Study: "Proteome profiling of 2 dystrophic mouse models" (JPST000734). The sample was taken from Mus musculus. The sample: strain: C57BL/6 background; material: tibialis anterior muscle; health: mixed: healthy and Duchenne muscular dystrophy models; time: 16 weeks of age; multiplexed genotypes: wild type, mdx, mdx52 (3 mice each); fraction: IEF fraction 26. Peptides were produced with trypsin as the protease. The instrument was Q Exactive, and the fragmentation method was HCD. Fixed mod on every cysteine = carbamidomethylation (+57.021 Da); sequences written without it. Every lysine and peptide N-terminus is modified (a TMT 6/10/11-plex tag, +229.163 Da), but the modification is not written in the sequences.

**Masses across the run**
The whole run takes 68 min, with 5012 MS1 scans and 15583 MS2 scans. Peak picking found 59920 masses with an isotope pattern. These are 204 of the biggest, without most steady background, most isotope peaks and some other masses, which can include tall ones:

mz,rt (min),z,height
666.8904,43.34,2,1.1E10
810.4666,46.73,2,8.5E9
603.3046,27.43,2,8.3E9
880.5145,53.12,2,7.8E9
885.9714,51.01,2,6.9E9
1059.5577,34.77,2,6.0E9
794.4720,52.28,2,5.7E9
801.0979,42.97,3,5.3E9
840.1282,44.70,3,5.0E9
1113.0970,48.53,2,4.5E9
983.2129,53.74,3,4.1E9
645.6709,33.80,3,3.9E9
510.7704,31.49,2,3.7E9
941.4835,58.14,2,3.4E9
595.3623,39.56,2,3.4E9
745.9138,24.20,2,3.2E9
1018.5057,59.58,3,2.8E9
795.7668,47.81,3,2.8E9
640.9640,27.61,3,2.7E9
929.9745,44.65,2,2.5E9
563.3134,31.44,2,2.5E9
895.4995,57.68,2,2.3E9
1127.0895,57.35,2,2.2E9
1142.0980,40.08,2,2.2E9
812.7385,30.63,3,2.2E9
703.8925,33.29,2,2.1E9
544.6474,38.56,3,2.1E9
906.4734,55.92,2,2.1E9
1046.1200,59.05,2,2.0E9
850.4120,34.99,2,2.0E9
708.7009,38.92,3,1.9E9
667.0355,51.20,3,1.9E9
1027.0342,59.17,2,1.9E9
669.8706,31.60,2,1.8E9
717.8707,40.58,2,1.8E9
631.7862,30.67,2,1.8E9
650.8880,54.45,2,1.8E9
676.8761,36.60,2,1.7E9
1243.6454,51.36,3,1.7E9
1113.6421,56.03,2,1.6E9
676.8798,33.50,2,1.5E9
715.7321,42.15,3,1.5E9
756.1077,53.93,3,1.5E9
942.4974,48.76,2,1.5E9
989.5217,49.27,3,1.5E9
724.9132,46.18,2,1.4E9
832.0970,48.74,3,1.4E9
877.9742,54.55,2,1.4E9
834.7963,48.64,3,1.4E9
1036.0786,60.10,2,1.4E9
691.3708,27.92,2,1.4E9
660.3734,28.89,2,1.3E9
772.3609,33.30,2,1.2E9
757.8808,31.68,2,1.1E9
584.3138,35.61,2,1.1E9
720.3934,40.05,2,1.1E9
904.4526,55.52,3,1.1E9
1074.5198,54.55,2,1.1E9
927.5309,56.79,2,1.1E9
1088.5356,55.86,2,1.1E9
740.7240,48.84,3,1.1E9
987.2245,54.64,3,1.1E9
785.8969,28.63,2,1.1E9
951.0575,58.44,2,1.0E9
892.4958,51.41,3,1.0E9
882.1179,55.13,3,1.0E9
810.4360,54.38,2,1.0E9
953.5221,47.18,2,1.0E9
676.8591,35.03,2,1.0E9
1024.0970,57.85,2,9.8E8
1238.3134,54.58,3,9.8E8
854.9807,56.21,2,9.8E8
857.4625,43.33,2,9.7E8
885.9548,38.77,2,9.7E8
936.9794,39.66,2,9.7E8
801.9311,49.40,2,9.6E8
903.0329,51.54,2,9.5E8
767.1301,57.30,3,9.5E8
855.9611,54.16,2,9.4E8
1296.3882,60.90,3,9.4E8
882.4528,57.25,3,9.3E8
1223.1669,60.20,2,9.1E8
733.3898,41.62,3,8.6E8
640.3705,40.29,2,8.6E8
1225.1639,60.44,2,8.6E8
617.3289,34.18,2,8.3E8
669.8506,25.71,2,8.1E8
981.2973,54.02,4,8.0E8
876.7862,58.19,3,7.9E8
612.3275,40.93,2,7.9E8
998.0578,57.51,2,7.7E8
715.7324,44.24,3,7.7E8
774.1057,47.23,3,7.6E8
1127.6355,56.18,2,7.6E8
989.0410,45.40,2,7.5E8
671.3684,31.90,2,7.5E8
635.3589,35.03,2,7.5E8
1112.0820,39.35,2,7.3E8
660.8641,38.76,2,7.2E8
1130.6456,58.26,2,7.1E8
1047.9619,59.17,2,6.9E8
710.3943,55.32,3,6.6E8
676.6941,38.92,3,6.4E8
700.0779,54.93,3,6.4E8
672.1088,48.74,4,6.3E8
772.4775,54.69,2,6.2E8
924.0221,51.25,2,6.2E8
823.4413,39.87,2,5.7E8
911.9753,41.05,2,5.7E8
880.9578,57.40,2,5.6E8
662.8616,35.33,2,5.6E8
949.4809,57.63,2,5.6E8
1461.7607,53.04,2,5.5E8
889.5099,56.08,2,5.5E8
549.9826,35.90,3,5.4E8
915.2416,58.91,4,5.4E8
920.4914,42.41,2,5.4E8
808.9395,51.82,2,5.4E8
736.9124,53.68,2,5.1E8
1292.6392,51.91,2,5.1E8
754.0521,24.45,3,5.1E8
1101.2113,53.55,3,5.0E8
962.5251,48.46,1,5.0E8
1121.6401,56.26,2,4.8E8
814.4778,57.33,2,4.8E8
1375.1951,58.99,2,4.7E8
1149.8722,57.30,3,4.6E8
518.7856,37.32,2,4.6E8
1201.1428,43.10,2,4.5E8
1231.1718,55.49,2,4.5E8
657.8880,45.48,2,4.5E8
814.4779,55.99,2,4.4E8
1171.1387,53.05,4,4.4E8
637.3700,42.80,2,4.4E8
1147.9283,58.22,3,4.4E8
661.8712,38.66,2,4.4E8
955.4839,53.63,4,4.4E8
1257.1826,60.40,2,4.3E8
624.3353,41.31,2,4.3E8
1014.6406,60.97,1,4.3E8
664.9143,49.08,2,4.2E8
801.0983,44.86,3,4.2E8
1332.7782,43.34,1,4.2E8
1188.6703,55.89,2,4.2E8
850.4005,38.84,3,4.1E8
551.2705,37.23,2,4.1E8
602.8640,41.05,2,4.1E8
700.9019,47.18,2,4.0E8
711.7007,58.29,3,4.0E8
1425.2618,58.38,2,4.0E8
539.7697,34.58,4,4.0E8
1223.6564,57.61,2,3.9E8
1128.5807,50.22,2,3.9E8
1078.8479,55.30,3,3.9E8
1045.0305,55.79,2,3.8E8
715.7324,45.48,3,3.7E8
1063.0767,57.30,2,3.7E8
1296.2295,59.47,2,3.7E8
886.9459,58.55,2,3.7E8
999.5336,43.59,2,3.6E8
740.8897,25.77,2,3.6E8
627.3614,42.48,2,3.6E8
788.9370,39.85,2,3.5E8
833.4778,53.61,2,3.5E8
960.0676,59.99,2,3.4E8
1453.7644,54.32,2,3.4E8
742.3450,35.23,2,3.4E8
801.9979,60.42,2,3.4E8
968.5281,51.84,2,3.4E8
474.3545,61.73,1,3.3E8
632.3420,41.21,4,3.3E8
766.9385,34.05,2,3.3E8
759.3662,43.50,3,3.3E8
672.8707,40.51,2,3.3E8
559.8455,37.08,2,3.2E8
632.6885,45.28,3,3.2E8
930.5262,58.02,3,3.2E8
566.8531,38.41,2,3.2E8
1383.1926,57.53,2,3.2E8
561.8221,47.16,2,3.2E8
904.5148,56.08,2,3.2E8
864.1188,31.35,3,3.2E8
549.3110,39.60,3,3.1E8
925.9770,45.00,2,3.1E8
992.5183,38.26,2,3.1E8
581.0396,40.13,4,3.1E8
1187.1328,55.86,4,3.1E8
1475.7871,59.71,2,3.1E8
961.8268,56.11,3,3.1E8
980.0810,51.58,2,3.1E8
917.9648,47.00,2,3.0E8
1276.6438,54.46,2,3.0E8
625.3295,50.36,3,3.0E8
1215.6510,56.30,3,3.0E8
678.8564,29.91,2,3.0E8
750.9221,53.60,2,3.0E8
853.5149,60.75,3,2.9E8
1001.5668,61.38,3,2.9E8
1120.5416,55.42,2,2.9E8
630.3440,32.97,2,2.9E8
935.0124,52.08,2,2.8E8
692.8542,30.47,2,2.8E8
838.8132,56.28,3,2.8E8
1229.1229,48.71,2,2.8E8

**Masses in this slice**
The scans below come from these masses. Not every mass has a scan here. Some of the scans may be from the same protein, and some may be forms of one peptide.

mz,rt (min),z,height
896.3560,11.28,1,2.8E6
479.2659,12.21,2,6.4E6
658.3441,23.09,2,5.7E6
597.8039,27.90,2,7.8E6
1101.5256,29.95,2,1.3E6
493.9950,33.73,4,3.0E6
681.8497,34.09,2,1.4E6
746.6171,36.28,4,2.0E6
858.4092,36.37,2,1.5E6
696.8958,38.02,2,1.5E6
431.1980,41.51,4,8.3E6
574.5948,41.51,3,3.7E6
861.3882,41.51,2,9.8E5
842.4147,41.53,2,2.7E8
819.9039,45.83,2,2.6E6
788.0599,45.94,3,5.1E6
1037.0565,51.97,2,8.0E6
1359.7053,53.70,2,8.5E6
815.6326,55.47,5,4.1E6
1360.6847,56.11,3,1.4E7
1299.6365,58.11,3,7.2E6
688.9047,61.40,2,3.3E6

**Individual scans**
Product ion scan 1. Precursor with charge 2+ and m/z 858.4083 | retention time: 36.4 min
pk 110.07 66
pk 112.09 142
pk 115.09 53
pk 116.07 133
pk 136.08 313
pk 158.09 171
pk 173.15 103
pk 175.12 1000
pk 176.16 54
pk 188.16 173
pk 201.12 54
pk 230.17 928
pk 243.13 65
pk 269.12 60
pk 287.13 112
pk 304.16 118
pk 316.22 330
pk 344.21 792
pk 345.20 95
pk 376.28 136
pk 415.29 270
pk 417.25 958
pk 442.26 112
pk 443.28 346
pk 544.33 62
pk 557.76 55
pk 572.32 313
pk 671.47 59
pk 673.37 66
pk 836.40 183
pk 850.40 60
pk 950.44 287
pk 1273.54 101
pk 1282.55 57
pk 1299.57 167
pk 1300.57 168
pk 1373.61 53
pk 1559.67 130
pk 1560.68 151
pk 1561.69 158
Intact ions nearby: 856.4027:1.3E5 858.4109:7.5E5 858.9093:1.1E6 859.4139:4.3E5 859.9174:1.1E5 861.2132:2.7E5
Assigned peaks: y1 at 175.12, y2 at 304.16, y3 at 417.25, y10 at 1273.54, b1 at 344.21, b2 at 443.28, b3 at 572.32, b4 at 673.37, b5 at 836.40, b6 at 950.44, b9 at 1299.57, y1-NH3 at 158.09, y2-NH3 at 287.13, b9-NH3 at 1282.55, a1 at 316.22, a2 at 415.29, a3 at 544.33, internal-IE at 243.13, imm R-NH3 at 112.09, imm Y at 136.08, cleaved tag at 230.17, b9 isotope at 1300.57
Best hit: NVETM[+31.9898]NYADIER
Match confidence: 90%
Close rivals: none
Protein: Dihydrolipoyllysine-residue succinyltransferase component of 2-oxoglutarate dehydrogenase complex, mitochondrial (Dlst, Q9D2G2)

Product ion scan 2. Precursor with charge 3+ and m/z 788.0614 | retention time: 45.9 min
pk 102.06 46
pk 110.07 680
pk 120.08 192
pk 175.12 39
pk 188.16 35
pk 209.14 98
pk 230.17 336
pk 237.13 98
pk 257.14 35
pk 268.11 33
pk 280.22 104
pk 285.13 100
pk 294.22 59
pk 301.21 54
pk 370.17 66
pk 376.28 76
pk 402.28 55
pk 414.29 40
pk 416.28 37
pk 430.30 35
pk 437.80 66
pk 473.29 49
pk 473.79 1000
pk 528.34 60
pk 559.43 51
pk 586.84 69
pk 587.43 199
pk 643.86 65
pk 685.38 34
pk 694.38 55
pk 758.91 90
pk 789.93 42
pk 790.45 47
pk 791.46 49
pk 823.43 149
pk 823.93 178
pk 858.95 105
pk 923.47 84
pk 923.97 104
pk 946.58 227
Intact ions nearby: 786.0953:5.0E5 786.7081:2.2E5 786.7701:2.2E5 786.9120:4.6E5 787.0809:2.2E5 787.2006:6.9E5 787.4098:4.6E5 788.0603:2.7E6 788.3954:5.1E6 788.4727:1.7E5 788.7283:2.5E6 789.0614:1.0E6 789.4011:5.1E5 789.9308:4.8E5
Assigned peaks: y3 at 370.17, b1 at 587.43, b1^2 at 294.22, b3^2 at 416.28, b4 at 946.58, b4^2 at 473.79, b6^2 at 586.84, b7^2 at 643.86, b8^2 at 694.38, b9^2 at 758.91, b10^2 at 823.43, b11^2 at 858.95, b12^2 at 923.47, b8-H2O^2 at 685.38, a1 at 559.43, internal-HV-CO at 209.14, internal-HV at 237.13, internal-FH-CO at 257.14, internal-FH at 285.13, imm E at 102.06, imm H at 110.07, imm F at 120.08, cleaved tag at 230.17, b10^2 isotope at 823.93, b12^2 isotope at 923.97
Best hit: KPFDPENTEEAEFHVD
Match confidence: 99%
Close rivals: none
Protein: Alpha-1-antitrypsin 1-1 (Serpina1a, P07758) (or a close relative)

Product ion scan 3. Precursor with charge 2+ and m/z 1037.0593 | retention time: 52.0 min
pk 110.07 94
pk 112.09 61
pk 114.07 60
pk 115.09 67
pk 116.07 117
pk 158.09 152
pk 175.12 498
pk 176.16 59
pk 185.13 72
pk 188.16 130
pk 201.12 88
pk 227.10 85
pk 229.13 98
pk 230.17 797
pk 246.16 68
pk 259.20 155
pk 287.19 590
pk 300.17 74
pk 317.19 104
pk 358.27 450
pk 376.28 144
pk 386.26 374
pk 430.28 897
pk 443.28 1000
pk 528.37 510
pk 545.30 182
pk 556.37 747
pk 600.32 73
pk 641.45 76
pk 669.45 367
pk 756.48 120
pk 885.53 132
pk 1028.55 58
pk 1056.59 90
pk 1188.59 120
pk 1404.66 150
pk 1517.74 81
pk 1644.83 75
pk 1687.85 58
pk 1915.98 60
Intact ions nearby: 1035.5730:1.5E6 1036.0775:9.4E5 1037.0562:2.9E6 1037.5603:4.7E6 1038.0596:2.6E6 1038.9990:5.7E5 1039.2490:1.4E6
Assigned peaks: y1 at 175.12, y2 at 246.16, y3 at 317.19, y4 at 430.28, y5 at 545.30, y11 at 1188.59, y13 at 1404.66, y14 at 1517.74, y16 at 1687.85, b1 at 287.19, b2 at 386.26, b3 at 443.28, b4 at 556.37, b5 at 669.45, b6 at 756.48, b7 at 885.53, b9 at 1056.59, y1-NH3 at 158.09, y2-NH3 at 229.13, y3-NH3 at 300.17, a1 at 259.20, a2 at 358.27, a4 at 528.37, a5 at 641.45, prec-NH3^2 at 1028.55, internal-IA at 185.13, internal-IS at 201.12, imm R-NH3 at 112.09, cleaved tag at 230.17
Best hit: GVGIISEGNE[+14.0157]TVEDIAAR
Match confidence: 60%
Close rivals: GVGIISEGNETVE[+14.0157]DIAAR 30%
Protein: Sodium/potassium-transporting ATPase subunit alpha-2 (Atp1a2, Q6PIE5) (or a close relative)

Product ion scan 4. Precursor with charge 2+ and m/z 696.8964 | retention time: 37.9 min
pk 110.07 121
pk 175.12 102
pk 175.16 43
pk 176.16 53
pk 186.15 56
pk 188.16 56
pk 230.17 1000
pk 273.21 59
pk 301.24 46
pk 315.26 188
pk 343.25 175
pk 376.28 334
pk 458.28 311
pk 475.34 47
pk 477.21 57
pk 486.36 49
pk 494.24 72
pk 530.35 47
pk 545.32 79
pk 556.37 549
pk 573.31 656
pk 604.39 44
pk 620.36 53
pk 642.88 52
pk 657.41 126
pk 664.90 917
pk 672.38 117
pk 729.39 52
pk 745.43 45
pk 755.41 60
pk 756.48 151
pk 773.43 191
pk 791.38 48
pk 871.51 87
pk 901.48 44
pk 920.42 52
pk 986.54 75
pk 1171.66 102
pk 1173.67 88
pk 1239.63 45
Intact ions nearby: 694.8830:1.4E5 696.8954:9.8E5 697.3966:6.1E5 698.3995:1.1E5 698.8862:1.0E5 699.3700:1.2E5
Assigned peaks: y1 at 376.28, y3 at 620.36, b1 at 343.25, b2 at 458.28, b3 at 573.31, b4 at 672.38, b5 at 773.43, y3-CH4SO at 556.37, y4-CH4SO at 657.41, y5-CH4SO at 756.48, y6-CH4SO at 871.51, y7-CH4SO at 986.54, b5-H2O at 755.41, a1 at 315.26, a3 at 545.32, a5 at 745.43, prec-CH4SO^2 at 664.90, cleaved tag at 230.17
Best hit: IDDVTPM[+15.9949]K
Match confidence: 99%
Close rivals: none
Protein: Kinase suppressor of Ras 1 (Ksr1, Q61097)

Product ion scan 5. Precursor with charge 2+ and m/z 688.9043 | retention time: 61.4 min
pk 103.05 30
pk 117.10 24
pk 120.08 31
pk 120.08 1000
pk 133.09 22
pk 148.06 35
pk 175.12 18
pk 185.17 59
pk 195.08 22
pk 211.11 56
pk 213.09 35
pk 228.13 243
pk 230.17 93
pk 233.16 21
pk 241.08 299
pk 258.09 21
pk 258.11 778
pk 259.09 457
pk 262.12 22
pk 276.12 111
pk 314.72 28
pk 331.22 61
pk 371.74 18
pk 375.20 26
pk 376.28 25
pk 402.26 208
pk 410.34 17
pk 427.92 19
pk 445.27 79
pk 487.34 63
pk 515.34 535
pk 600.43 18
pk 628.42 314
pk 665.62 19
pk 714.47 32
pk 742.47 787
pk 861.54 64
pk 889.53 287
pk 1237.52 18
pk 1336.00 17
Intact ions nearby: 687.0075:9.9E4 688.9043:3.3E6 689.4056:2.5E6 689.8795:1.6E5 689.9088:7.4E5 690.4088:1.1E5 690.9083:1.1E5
Assigned peaks: y1 at 148.06, y2 at 276.12, b1 at 331.22, b2 at 402.26, b3 at 515.34, b4 at 628.42, b5 at 742.47, b6 at 889.53, y2-H2O at 258.11, y2-NH3 at 259.09, a3 at 487.34, a4 at 600.43, a5 at 714.47, a6 at 861.54, internal-IN at 228.13, internal-NF at 262.12, internal-INF at 375.20, imm F at 120.08, cleaved tag at 230.17
Best hit: TALINFLVQE
Match confidence: 99%
Close rivals: none
Protein: Probable leucine--tRNA ligase, mitochondrial (Lars2, Q8VDC0)

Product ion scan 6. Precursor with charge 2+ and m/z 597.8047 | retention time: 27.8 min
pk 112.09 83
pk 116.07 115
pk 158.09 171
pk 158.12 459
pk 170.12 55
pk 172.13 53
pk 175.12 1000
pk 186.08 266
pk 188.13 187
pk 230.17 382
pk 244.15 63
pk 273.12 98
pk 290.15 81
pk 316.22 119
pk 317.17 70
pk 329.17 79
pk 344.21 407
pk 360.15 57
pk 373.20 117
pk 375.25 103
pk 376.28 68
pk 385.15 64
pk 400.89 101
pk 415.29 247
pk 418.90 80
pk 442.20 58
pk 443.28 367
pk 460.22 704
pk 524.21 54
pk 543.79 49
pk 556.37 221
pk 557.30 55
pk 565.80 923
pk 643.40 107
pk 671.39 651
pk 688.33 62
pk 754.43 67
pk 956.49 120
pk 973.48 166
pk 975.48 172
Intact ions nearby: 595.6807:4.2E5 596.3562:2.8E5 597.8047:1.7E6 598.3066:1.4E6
Assigned peaks: y1 at 175.12, y2 at 290.15, y4 at 524.21, b1 at 344.21, b2 at 443.28, b3 at 556.37, b4 at 671.39, y1-NH3 at 158.09, y2-NH3 at 273.12, y3-NH3 at 360.15, y4-CH4SO at 460.22, y6-CH4SO at 688.33, b5-CH4SO at 754.43, b7-CH4SO at 956.49, a1 at 316.22, a2 at 415.29, a4 at 643.40, prec-CH4SO^2 at 565.80, imm R-NH3 at 112.09, cleaved tag at 230.17
Best hit: NVLDM[+15.9949]SDR
Match confidence: 99%
Close rivals: none
Protein: Xin actin-binding repeat-containing protein 2 (Xirp2, Q4U4S6)

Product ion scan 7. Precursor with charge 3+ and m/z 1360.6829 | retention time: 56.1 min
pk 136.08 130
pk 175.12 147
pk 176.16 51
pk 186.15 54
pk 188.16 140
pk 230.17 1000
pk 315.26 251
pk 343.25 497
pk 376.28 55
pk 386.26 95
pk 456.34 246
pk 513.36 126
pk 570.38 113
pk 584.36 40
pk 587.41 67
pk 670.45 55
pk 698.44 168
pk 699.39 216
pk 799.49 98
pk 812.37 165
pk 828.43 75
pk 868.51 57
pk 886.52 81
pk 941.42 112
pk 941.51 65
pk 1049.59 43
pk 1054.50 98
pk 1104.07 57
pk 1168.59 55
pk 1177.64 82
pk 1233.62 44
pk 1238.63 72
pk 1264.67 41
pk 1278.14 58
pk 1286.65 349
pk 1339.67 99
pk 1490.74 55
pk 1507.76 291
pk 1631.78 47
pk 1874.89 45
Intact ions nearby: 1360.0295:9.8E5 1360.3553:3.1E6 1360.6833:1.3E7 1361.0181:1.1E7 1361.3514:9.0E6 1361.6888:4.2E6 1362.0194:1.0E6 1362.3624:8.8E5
Assigned peaks: y1 at 175.12, y6 at 812.37, y7 at 941.42, y8 at 1054.50, y10 at 1238.63, y11 at 1339.67, y13 at 1631.78, y19^2 at 1286.65, b1 at 343.25, b2 at 456.34, b3 at 513.36, b4 at 570.38, b5 at 698.44, b6 at 799.49, b7 at 886.52, b8 at 1049.59, b9 at 1177.64, b10 at 1264.67, b13 at 1507.76, y19-NH3^2 at 1278.14, b7-H2O at 868.51, b13-NH3 at 1490.74, a1 at 315.26, a5 at 670.45, internal-PKE at 584.36, internal-DPKE at 699.39, internal-PKEDE at 828.43, internal-PKEDEL at 941.51, imm Y at 136.08, cleaved tag at 230.17
Best hit: LLGGQTSYQSAGDPKEDELYETAIIETNCVYR at M+1
Match confidence: 99%
Close rivals: none
Protein: Supervillin (Svil, Q8K4L3)

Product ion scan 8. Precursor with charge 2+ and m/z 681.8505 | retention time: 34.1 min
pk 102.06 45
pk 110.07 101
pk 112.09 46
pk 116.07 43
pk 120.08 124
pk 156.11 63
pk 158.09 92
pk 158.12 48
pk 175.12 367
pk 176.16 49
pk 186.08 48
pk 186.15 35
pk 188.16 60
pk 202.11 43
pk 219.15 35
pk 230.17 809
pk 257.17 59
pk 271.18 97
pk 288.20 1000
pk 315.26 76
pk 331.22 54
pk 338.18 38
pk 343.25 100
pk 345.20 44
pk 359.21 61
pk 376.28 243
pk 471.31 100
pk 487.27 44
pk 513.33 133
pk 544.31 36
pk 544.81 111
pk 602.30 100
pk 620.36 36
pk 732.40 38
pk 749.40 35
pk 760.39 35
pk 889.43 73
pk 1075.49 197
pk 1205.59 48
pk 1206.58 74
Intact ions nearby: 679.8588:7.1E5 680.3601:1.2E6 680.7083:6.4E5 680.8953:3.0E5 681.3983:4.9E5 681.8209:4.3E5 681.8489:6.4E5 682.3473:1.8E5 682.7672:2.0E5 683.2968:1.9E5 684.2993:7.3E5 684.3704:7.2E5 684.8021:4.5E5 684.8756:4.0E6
Assigned peaks: y1 at 175.12, y2 at 288.20, b1 at 343.25, b2 at 471.31, b4 at 760.39, b5 at 889.43, b7 at 1075.49, y1-NH3 at 158.09, y2-NH3 at 271.18, a1 at 315.26, a4 at 732.40, imm E at 102.06, imm R-NH3 at 112.09, cleaved tag at 230.17
Best hit: LQCEEADLR
Match confidence: 99%
Close rivals: none
Protein: DENN domain-containing protein 5B (Dennd5b, A2RSQ0)

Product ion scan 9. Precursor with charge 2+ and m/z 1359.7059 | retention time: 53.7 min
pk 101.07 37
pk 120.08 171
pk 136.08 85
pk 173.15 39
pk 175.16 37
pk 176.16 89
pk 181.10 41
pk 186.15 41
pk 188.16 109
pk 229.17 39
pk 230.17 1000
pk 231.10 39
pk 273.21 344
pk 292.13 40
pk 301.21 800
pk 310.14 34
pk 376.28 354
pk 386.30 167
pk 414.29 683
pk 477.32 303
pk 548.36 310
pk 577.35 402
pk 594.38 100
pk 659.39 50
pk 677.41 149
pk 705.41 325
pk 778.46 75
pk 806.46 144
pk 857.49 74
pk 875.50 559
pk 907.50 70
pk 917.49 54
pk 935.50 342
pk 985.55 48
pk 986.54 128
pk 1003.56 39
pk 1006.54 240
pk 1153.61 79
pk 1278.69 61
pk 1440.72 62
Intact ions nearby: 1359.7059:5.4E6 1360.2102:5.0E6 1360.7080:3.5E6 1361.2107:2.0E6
Assigned peaks: y1 at 376.28, y2 at 477.32, y3 at 548.36, y6 at 875.50, y7 at 1003.56, y9 at 1278.69, b1 at 301.21, b2 at 414.29, b3 at 577.35, b4 at 705.41, b5 at 806.46, b6 at 935.50, b7 at 1006.54, b8 at 1153.61, b11 at 1440.72, y4-H2O at 659.39, y6-H2O at 857.49, y7-H2O at 985.55, y7-NH3 at 986.54, b6-H2O at 917.49, a1 at 273.21, a2 at 386.30, a6 at 907.50, internal-TE at 231.10, internal-YQ at 292.13, imm Q at 101.07, imm F at 120.08, imm Y at 136.08, cleaved tag at 230.17
Best hit: ALYQTEAFTADFQQPTEATK
Match confidence: 99%
Close rivals: none
Protein: Serine protease inhibitor A3M (Serpina3m, Q03734)

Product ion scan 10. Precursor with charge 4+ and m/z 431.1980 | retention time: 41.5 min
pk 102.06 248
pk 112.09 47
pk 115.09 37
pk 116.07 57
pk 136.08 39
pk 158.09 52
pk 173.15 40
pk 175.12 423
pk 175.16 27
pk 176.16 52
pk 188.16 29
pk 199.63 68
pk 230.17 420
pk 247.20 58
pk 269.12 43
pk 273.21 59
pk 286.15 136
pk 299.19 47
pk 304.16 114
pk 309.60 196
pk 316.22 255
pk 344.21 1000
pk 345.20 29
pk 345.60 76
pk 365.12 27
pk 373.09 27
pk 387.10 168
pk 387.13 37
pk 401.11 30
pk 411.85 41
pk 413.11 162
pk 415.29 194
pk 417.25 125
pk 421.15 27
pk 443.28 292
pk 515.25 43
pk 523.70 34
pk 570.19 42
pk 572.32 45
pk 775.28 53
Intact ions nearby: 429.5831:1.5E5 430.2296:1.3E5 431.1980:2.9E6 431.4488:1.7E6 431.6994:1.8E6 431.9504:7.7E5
Against scan 1, this peptide measures about 5.96 Da heavier. Shared peaks include scan 1's b1, b2, b3, y1, y2 and y3.
Assigned peaks: y1 at 175.12, y2 at 304.16, y3 at 417.25, b1 at 344.21, b2 at 443.28, b3 at 572.32, y1-NH3 at 158.09, y2-H2O at 286.15, a1 at 316.22, a2 at 415.29, imm E at 102.06, imm R-NH3 at 112.09, imm Y at 136.08, cleaved tag at 230.17
Best hit: NVETMNYADIER with a calcium ion in place of two protons (+37.947 Da); the site is not settled
Match confidence: 90%
Close rivals: none
Protein: Dihydrolipoyllysine-residue succinyltransferase component of 2-oxoglutarate dehydrogenase complex, mitochondrial (Dlst, Q9D2G2)

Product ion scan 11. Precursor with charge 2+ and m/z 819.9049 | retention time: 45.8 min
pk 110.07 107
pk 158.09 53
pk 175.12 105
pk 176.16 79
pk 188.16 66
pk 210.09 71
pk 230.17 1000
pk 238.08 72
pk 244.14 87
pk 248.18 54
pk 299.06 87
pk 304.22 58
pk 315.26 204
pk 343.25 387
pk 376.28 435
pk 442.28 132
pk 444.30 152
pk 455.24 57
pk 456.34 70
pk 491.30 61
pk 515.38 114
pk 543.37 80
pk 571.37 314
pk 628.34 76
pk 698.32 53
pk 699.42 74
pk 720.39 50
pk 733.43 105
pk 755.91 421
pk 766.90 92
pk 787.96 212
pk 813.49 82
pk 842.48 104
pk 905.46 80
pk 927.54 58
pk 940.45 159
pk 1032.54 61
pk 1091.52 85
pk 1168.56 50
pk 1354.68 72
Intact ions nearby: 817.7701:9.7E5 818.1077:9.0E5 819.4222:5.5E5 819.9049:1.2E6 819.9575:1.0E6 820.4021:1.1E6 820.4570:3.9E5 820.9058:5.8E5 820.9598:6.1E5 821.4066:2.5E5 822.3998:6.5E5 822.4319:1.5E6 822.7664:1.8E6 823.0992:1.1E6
Assigned peaks: y1 at 175.12, b1 at 343.25, b2 at 456.34, b3 at 571.37, b5 at 813.49, b6 at 927.54, y1-NH3 at 158.09, a1 at 315.26, a3 at 543.37, cleaved tag at 230.17
Best hit: LLDLENENM[+15.9949]M[+15.9949]R
Match confidence: 99%
Close rivals: none
Protein: Formin-like protein 3 (Fmnl3, Q6ZPF4)

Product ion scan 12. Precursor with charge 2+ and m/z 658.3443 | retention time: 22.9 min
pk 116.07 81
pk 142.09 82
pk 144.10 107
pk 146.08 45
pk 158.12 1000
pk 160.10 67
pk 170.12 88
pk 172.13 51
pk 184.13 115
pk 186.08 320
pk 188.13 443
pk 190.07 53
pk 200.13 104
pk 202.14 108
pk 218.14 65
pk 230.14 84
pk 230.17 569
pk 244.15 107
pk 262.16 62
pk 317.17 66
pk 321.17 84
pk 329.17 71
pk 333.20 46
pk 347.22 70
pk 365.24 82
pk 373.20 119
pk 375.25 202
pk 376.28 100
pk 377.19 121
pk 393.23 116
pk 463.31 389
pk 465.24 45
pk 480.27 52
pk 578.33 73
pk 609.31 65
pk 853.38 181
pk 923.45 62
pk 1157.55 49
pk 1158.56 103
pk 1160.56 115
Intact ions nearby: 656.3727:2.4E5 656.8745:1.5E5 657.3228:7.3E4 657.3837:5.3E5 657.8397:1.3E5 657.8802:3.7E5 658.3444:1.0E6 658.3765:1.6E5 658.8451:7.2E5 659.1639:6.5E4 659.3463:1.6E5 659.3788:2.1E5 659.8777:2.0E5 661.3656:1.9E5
Assigned peaks: y1 at 376.28, y2 at 463.31, y3 at 578.33, y6 at 923.45, b1 at 393.23, b2 at 480.27, b3 at 609.31, b5 at 853.38, a1 at 365.24, cleaved tag at 230.17
Best hit: YSEEDSK
Match confidence: 99%
Close rivals: none
Protein: Acetyl-CoA carboxylase 2 (Acacb, E9Q4Z2)

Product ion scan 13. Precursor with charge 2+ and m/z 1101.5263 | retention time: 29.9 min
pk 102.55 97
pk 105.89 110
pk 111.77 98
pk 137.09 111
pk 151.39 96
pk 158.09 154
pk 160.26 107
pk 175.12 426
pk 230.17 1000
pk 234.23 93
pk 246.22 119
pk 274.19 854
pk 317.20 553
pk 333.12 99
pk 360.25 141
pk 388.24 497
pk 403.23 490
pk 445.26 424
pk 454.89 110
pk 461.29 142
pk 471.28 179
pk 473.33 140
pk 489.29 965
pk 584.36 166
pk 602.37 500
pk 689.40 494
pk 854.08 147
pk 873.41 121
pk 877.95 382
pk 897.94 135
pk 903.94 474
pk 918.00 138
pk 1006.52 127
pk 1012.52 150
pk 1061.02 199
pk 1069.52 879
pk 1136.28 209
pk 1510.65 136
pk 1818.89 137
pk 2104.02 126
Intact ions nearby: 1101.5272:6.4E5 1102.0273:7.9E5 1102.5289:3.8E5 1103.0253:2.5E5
Assigned peaks: y1 at 175.12, y2 at 274.19, y3 at 403.23, b1 at 317.20, b2 at 388.24, b3 at 489.29, b4 at 602.37, b5 at 689.40, b8 at 1006.52, y1-NH3 at 158.09, y8-CH4SO at 873.41, b3-H2O at 471.28, b4-H2O at 584.36, a2 at 360.25, a3 at 461.29, prec-CH4SO^2 at 1069.52, cleaved tag at 230.17
Best hit: SATLSSTESTASGM[+15.9949]QDEVR
Match confidence: 99%
Close rivals: none
Protein: A-kinase anchor protein 12 (Akap12, Q9WTQ5)

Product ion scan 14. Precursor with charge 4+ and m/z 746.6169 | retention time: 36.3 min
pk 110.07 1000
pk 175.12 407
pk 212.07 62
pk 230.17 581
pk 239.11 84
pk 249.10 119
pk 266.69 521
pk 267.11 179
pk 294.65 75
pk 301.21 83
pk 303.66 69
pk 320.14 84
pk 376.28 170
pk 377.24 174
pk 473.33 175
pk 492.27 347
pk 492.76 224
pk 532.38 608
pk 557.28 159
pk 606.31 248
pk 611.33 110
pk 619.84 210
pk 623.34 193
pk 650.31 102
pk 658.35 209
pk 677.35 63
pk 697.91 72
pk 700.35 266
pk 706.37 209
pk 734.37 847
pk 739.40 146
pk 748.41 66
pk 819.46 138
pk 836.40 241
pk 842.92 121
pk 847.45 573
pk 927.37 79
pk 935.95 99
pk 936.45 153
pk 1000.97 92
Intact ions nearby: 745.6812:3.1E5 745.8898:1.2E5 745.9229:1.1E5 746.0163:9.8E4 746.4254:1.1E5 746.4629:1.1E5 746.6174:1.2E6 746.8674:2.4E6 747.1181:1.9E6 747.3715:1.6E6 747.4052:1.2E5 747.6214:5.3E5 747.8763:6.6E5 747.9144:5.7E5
Assigned peaks: y1 at 175.12, y2 at 532.38, y2^2 at 266.69, y9^2 at 619.84, y10^2 at 677.35, y13^2 at 842.92, y15^2 at 935.95, b1 at 377.24, b2 at 492.27, b3 at 606.31, b4 at 734.37, b5 at 847.45, b6^2 at 492.76, b7^2 at 557.28, b9^2 at 650.31, y9-NH3^2 at 611.33, a4 at 706.37, a5 at 819.46, internal-HE-CO at 239.11, internal-HE-H2O at 249.10, internal-HE at 267.11, imm H at 110.07, cleaved tag at 230.17, y15^2 isotope at 936.45
Best hit: FDNQIHEADTTEDQSGATFDKR
Match confidence: 99%
Close rivals: none
Protein: Sodium/potassium-transporting ATPase subunit alpha-2 (Atp1a2, Q6PIE5)

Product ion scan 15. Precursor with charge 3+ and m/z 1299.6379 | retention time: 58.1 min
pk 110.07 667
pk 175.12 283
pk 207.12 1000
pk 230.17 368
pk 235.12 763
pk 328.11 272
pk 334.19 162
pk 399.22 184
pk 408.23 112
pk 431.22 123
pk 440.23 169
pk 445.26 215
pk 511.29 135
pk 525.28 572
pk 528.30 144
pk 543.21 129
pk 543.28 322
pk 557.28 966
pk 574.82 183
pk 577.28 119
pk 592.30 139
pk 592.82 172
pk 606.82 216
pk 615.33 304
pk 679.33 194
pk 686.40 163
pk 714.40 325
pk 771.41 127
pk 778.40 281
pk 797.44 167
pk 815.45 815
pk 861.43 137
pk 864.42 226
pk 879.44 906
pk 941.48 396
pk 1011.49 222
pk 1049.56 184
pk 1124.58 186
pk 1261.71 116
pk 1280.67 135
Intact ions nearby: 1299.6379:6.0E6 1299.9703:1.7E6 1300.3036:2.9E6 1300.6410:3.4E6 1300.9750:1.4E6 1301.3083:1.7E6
Assigned peaks: y1 at 175.12, y4 at 577.28, y7 at 864.42, y8 at 1011.49, y9 at 1124.58, y11 at 1280.67, b3 at 445.26, b4 at 592.30, b5 at 679.33, b6 at 778.40, b7 at 879.44, b9^2 at 557.28, b10^2 at 606.82, b4-CH4SO at 528.30, b5-CH4SO at 615.33, b6-CH4SO at 714.40, b7-CH4SO at 815.45, b7-H2O at 861.43, b9-CH4SO at 1049.56, b11-CH4SO at 1261.71, internal-PDD at 328.11, internal-PHV at 334.19, internal-PDDSQ at 543.21, imm H at 110.07, cleaved tag at 230.17
Best hit: TGGM[+15.9949]SVTPHVLPDDSQLDTYEQGVLFSSLCLER
Match confidence: 90%
Close rivals: none
Protein: Presequence protease, mitochondrial (Pitrm1, Q8K411)

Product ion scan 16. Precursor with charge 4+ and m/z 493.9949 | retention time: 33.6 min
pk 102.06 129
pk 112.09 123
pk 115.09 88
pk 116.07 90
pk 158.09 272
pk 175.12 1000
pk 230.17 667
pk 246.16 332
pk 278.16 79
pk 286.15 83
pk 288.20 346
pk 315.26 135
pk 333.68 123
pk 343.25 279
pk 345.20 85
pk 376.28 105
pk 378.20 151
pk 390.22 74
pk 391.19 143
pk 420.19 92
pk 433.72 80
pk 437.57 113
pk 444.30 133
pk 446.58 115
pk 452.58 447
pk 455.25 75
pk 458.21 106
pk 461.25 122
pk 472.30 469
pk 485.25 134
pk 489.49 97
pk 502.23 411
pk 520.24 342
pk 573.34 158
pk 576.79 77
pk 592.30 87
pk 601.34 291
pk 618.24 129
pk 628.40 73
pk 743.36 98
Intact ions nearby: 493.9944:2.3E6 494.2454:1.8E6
Assigned peaks: none made
Best hit: unassigned

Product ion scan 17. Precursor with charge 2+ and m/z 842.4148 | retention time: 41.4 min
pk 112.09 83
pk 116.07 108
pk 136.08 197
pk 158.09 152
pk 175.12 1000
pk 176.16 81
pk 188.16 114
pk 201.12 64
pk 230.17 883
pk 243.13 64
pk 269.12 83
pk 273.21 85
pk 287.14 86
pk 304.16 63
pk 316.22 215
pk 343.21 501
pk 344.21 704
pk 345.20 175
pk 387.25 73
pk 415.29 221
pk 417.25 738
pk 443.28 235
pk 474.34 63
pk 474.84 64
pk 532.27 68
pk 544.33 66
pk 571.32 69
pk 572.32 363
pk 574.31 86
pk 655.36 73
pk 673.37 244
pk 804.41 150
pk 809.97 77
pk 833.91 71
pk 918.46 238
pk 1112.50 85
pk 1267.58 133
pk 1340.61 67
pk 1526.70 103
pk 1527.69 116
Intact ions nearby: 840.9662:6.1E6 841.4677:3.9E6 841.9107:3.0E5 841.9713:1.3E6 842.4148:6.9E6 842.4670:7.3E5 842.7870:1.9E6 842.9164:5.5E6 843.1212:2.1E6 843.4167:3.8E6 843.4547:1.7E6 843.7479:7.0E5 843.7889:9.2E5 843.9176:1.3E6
Relative to scan 1, the neutral mass is about 31.99 Da lighter. Recurring here: scan 1's b1, b2, b3, b4, y1, y2 and y3. Shifted by that mass: that scan's b5 to 804.41, b6 to 918.46, b9 to 1267.58.
Assigned peaks: y1 at 175.12, y2 at 304.16, y3 at 417.25, y4 at 532.27, y9 at 1112.50, y11 at 1340.61, b1 at 344.21, b2 at 443.28, b3 at 572.32, b4 at 673.37, b5 at 804.41, b6 at 918.46, b9 at 1267.58, y1-NH3 at 158.09, y2-NH3 at 287.14, b4-H2O at 655.36, a1 at 316.22, a2 at 415.29, a3 at 544.33, prec-NH3^2 at 833.91, internal-IE at 243.13, imm R-NH3 at 112.09, imm Y at 136.08, cleaved tag at 230.17
Best hit: NVETMNYADIER
Match confidence: 99%
Close rivals: none
Protein: Dihydrolipoyllysine-residue succinyltransferase component of 2-oxoglutarate dehydrogenase complex, mitochondrial (Dlst, Q9D2G2)

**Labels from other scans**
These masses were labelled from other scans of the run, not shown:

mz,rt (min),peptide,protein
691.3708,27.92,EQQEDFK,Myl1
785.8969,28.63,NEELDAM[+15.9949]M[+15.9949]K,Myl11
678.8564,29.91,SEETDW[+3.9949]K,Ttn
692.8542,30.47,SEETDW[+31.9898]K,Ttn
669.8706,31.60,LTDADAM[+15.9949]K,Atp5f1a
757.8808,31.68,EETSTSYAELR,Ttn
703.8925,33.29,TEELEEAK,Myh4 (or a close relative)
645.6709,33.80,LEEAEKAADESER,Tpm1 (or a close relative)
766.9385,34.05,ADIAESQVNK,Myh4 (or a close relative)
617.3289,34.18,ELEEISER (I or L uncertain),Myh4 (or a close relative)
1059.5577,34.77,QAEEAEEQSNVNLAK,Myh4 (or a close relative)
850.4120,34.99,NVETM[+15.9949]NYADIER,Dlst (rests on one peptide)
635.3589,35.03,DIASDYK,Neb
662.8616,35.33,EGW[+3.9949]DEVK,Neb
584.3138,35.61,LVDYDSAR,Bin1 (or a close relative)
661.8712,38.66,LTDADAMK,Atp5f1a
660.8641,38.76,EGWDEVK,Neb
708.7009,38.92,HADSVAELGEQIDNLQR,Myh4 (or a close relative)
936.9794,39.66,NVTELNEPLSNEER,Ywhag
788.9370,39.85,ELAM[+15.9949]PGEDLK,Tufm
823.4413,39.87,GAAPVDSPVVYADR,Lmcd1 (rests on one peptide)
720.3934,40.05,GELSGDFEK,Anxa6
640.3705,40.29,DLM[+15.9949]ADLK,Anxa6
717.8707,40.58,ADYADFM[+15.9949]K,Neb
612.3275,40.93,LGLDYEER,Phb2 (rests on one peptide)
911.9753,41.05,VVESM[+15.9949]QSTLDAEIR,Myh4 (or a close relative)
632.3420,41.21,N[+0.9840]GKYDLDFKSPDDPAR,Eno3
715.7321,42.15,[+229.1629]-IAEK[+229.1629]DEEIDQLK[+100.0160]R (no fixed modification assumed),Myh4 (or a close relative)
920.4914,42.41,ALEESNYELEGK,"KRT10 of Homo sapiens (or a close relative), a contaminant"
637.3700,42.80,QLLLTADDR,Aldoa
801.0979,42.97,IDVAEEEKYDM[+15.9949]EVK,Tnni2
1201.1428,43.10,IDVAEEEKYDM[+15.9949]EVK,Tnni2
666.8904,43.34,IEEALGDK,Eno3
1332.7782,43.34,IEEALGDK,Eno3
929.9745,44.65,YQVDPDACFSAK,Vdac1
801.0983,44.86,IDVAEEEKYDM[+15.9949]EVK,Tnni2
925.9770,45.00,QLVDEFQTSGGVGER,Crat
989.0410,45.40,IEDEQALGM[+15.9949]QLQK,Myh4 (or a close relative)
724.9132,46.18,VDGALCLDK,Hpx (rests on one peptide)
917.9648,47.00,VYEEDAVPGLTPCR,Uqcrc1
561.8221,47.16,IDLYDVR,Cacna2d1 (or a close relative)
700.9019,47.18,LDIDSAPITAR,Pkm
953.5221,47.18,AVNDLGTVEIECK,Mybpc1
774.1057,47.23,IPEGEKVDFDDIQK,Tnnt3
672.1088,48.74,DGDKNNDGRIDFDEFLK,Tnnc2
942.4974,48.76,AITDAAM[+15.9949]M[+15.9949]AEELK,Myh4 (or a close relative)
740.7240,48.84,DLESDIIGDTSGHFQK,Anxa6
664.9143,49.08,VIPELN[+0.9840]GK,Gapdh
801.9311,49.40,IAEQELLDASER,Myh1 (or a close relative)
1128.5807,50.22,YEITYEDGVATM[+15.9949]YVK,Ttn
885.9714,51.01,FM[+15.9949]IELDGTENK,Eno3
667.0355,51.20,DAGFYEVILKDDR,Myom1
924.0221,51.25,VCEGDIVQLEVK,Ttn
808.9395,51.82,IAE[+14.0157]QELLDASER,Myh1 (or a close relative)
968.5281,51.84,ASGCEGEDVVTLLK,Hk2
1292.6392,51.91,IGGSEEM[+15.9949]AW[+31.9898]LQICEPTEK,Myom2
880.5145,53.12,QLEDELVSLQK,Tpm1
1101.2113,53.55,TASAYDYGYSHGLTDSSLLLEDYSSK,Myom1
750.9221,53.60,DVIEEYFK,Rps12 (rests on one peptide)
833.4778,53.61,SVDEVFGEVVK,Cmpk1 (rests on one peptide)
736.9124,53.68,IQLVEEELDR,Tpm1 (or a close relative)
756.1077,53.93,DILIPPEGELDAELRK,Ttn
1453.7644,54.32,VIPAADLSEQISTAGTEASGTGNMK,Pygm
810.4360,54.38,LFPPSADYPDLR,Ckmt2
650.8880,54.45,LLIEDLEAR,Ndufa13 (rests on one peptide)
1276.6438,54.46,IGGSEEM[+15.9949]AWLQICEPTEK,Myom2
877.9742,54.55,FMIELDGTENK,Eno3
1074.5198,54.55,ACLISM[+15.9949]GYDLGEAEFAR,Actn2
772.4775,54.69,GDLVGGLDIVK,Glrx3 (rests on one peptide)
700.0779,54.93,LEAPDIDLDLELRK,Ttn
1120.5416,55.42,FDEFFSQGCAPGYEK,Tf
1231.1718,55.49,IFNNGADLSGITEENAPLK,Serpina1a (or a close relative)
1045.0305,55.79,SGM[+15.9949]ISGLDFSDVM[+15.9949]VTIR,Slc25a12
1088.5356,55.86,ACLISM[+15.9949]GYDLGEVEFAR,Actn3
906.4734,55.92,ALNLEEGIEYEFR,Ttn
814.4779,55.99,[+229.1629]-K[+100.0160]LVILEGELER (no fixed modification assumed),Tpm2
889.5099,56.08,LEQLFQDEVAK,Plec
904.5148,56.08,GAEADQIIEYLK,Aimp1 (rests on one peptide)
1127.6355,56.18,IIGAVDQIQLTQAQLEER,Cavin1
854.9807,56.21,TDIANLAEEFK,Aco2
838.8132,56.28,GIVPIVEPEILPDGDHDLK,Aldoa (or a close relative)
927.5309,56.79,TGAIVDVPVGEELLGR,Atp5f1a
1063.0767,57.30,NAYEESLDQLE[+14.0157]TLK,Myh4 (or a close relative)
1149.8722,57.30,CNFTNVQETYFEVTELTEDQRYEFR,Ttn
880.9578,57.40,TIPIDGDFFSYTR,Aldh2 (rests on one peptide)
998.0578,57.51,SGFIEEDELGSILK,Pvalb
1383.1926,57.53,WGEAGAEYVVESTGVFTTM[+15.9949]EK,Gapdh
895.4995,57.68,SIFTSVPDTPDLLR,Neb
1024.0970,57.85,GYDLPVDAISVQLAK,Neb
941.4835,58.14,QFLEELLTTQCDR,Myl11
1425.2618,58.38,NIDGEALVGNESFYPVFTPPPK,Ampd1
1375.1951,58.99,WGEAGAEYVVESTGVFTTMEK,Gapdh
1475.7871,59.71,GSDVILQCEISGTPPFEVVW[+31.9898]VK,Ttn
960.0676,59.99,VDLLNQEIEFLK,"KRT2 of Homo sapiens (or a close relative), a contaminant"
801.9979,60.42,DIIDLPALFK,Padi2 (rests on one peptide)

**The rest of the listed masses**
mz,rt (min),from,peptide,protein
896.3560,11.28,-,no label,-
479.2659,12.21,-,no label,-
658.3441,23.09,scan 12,YSEEDSK,Acacb
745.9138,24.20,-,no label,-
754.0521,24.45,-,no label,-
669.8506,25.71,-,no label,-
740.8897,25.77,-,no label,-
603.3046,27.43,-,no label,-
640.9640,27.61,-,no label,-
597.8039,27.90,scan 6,NVLDM[+15.9949]SDR,Xirp2
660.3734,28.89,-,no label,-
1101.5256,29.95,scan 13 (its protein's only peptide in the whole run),SATLSSTESTASGM[+15.9949]QDEVR,Akap12 (rests on one peptide)
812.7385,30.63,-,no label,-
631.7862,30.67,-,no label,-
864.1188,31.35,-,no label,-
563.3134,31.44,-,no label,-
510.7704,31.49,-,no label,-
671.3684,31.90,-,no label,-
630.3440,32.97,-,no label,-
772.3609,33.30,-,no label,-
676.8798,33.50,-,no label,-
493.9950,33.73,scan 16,no label,-
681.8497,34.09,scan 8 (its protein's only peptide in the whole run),LQCEEADLR,Dennd5b (rests on one peptide)
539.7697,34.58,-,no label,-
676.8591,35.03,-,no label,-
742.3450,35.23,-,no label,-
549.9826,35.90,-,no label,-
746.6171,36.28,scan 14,FDNQIHEADTTEDQSGATFDKR,Atp1a2
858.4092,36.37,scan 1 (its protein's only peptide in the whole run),NVETM[+31.9898]NYADIER,Dlst (rests on one peptide)
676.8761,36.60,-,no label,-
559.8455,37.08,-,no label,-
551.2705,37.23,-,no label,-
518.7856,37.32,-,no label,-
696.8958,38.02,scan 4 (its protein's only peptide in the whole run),IDDVTPM[+15.9949]K,Ksr1 (rests on one peptide)
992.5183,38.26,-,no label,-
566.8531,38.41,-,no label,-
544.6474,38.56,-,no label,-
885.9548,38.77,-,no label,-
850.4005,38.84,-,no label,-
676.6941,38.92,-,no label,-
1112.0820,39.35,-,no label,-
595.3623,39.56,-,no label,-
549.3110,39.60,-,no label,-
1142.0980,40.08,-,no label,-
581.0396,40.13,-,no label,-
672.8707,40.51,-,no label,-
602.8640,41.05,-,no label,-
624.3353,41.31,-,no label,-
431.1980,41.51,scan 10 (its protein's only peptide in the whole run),"NVETMNYADIER, carrying a calcium ion in place of two protons (+37.947 Da) at an undetermined site",Dlst (rests on one peptide)
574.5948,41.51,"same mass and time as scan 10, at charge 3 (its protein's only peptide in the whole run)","NVETMNYADIER plus a calcium ion in place of two protons (+37.947 Da), site not determined",Dlst (rests on one peptide)
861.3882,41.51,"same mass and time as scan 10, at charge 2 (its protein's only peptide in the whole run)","NVETMNYADIER plus a calcium ion in place of two protons (+37.947 Da), site not determined",Dlst (rests on one peptide)
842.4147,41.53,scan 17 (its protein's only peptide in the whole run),NVETMNYADIER,Dlst (rests on one peptide)
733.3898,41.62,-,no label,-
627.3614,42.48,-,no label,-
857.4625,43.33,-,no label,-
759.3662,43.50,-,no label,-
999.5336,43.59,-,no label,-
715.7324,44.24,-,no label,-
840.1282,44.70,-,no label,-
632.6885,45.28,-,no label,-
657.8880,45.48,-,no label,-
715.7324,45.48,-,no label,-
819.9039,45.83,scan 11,LLDLENENM[+15.9949]M[+15.9949]R,Fmnl3
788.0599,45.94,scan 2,KPFDPENTEEAEFHVD,Serpina1a (or a close relative)
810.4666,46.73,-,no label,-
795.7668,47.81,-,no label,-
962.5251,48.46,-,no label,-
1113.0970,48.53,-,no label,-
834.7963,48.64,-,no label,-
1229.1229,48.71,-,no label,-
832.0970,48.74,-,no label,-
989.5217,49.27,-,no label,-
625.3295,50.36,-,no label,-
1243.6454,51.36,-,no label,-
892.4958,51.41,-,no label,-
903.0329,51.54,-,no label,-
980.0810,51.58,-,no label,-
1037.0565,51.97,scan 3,GVGIISEGNE[+14.0157]TVEDIAAR (site uncertain),Atp1a2 (or a close relative)
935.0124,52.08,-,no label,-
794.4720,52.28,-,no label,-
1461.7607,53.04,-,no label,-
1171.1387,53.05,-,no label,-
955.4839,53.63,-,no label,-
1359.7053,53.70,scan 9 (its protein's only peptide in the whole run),ALYQTEAFTADFQQPTEATK,Serpina3m (rests on one peptide)
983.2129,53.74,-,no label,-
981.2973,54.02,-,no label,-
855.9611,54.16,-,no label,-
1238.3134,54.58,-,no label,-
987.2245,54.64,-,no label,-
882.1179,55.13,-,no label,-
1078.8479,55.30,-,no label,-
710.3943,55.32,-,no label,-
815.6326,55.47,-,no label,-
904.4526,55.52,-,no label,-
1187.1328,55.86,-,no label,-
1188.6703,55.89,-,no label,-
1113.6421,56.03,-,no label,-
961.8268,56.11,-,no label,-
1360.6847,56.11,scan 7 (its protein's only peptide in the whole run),LLGGQTSYQSAGDPKEDELYETAIIETNCVYR at M+1,Svil (rests on one peptide)
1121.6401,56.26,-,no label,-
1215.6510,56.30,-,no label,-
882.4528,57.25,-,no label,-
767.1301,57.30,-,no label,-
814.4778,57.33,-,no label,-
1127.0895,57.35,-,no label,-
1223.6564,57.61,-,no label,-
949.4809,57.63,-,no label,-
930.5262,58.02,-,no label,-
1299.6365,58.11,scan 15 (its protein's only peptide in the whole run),TGGM[+15.9949]SVTPHVLPDDSQLDTYEQGVLFSSLCLER,Pitrm1 (rests on one peptide)
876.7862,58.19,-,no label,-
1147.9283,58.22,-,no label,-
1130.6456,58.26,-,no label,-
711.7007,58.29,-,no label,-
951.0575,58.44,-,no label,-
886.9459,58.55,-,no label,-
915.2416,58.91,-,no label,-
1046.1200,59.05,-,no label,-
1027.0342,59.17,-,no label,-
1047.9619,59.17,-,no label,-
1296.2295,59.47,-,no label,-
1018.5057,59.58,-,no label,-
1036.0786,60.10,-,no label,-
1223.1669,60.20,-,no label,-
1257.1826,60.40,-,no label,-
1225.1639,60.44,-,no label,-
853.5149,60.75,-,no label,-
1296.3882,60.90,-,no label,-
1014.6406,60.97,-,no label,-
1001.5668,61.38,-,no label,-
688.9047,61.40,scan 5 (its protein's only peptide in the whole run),TALINFLVQE,Lars2 (rests on one peptide)
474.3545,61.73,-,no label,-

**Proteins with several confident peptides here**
- Scans 3 and 14: 2 peptides of Sodium/potassium-transporting ATPase subunit alpha-2 (Atp1a2, Q6PIE5). These scans cover residues 391-412 and 627-644 of its 1020 residues. 1 of the peptides could also come from a close relative.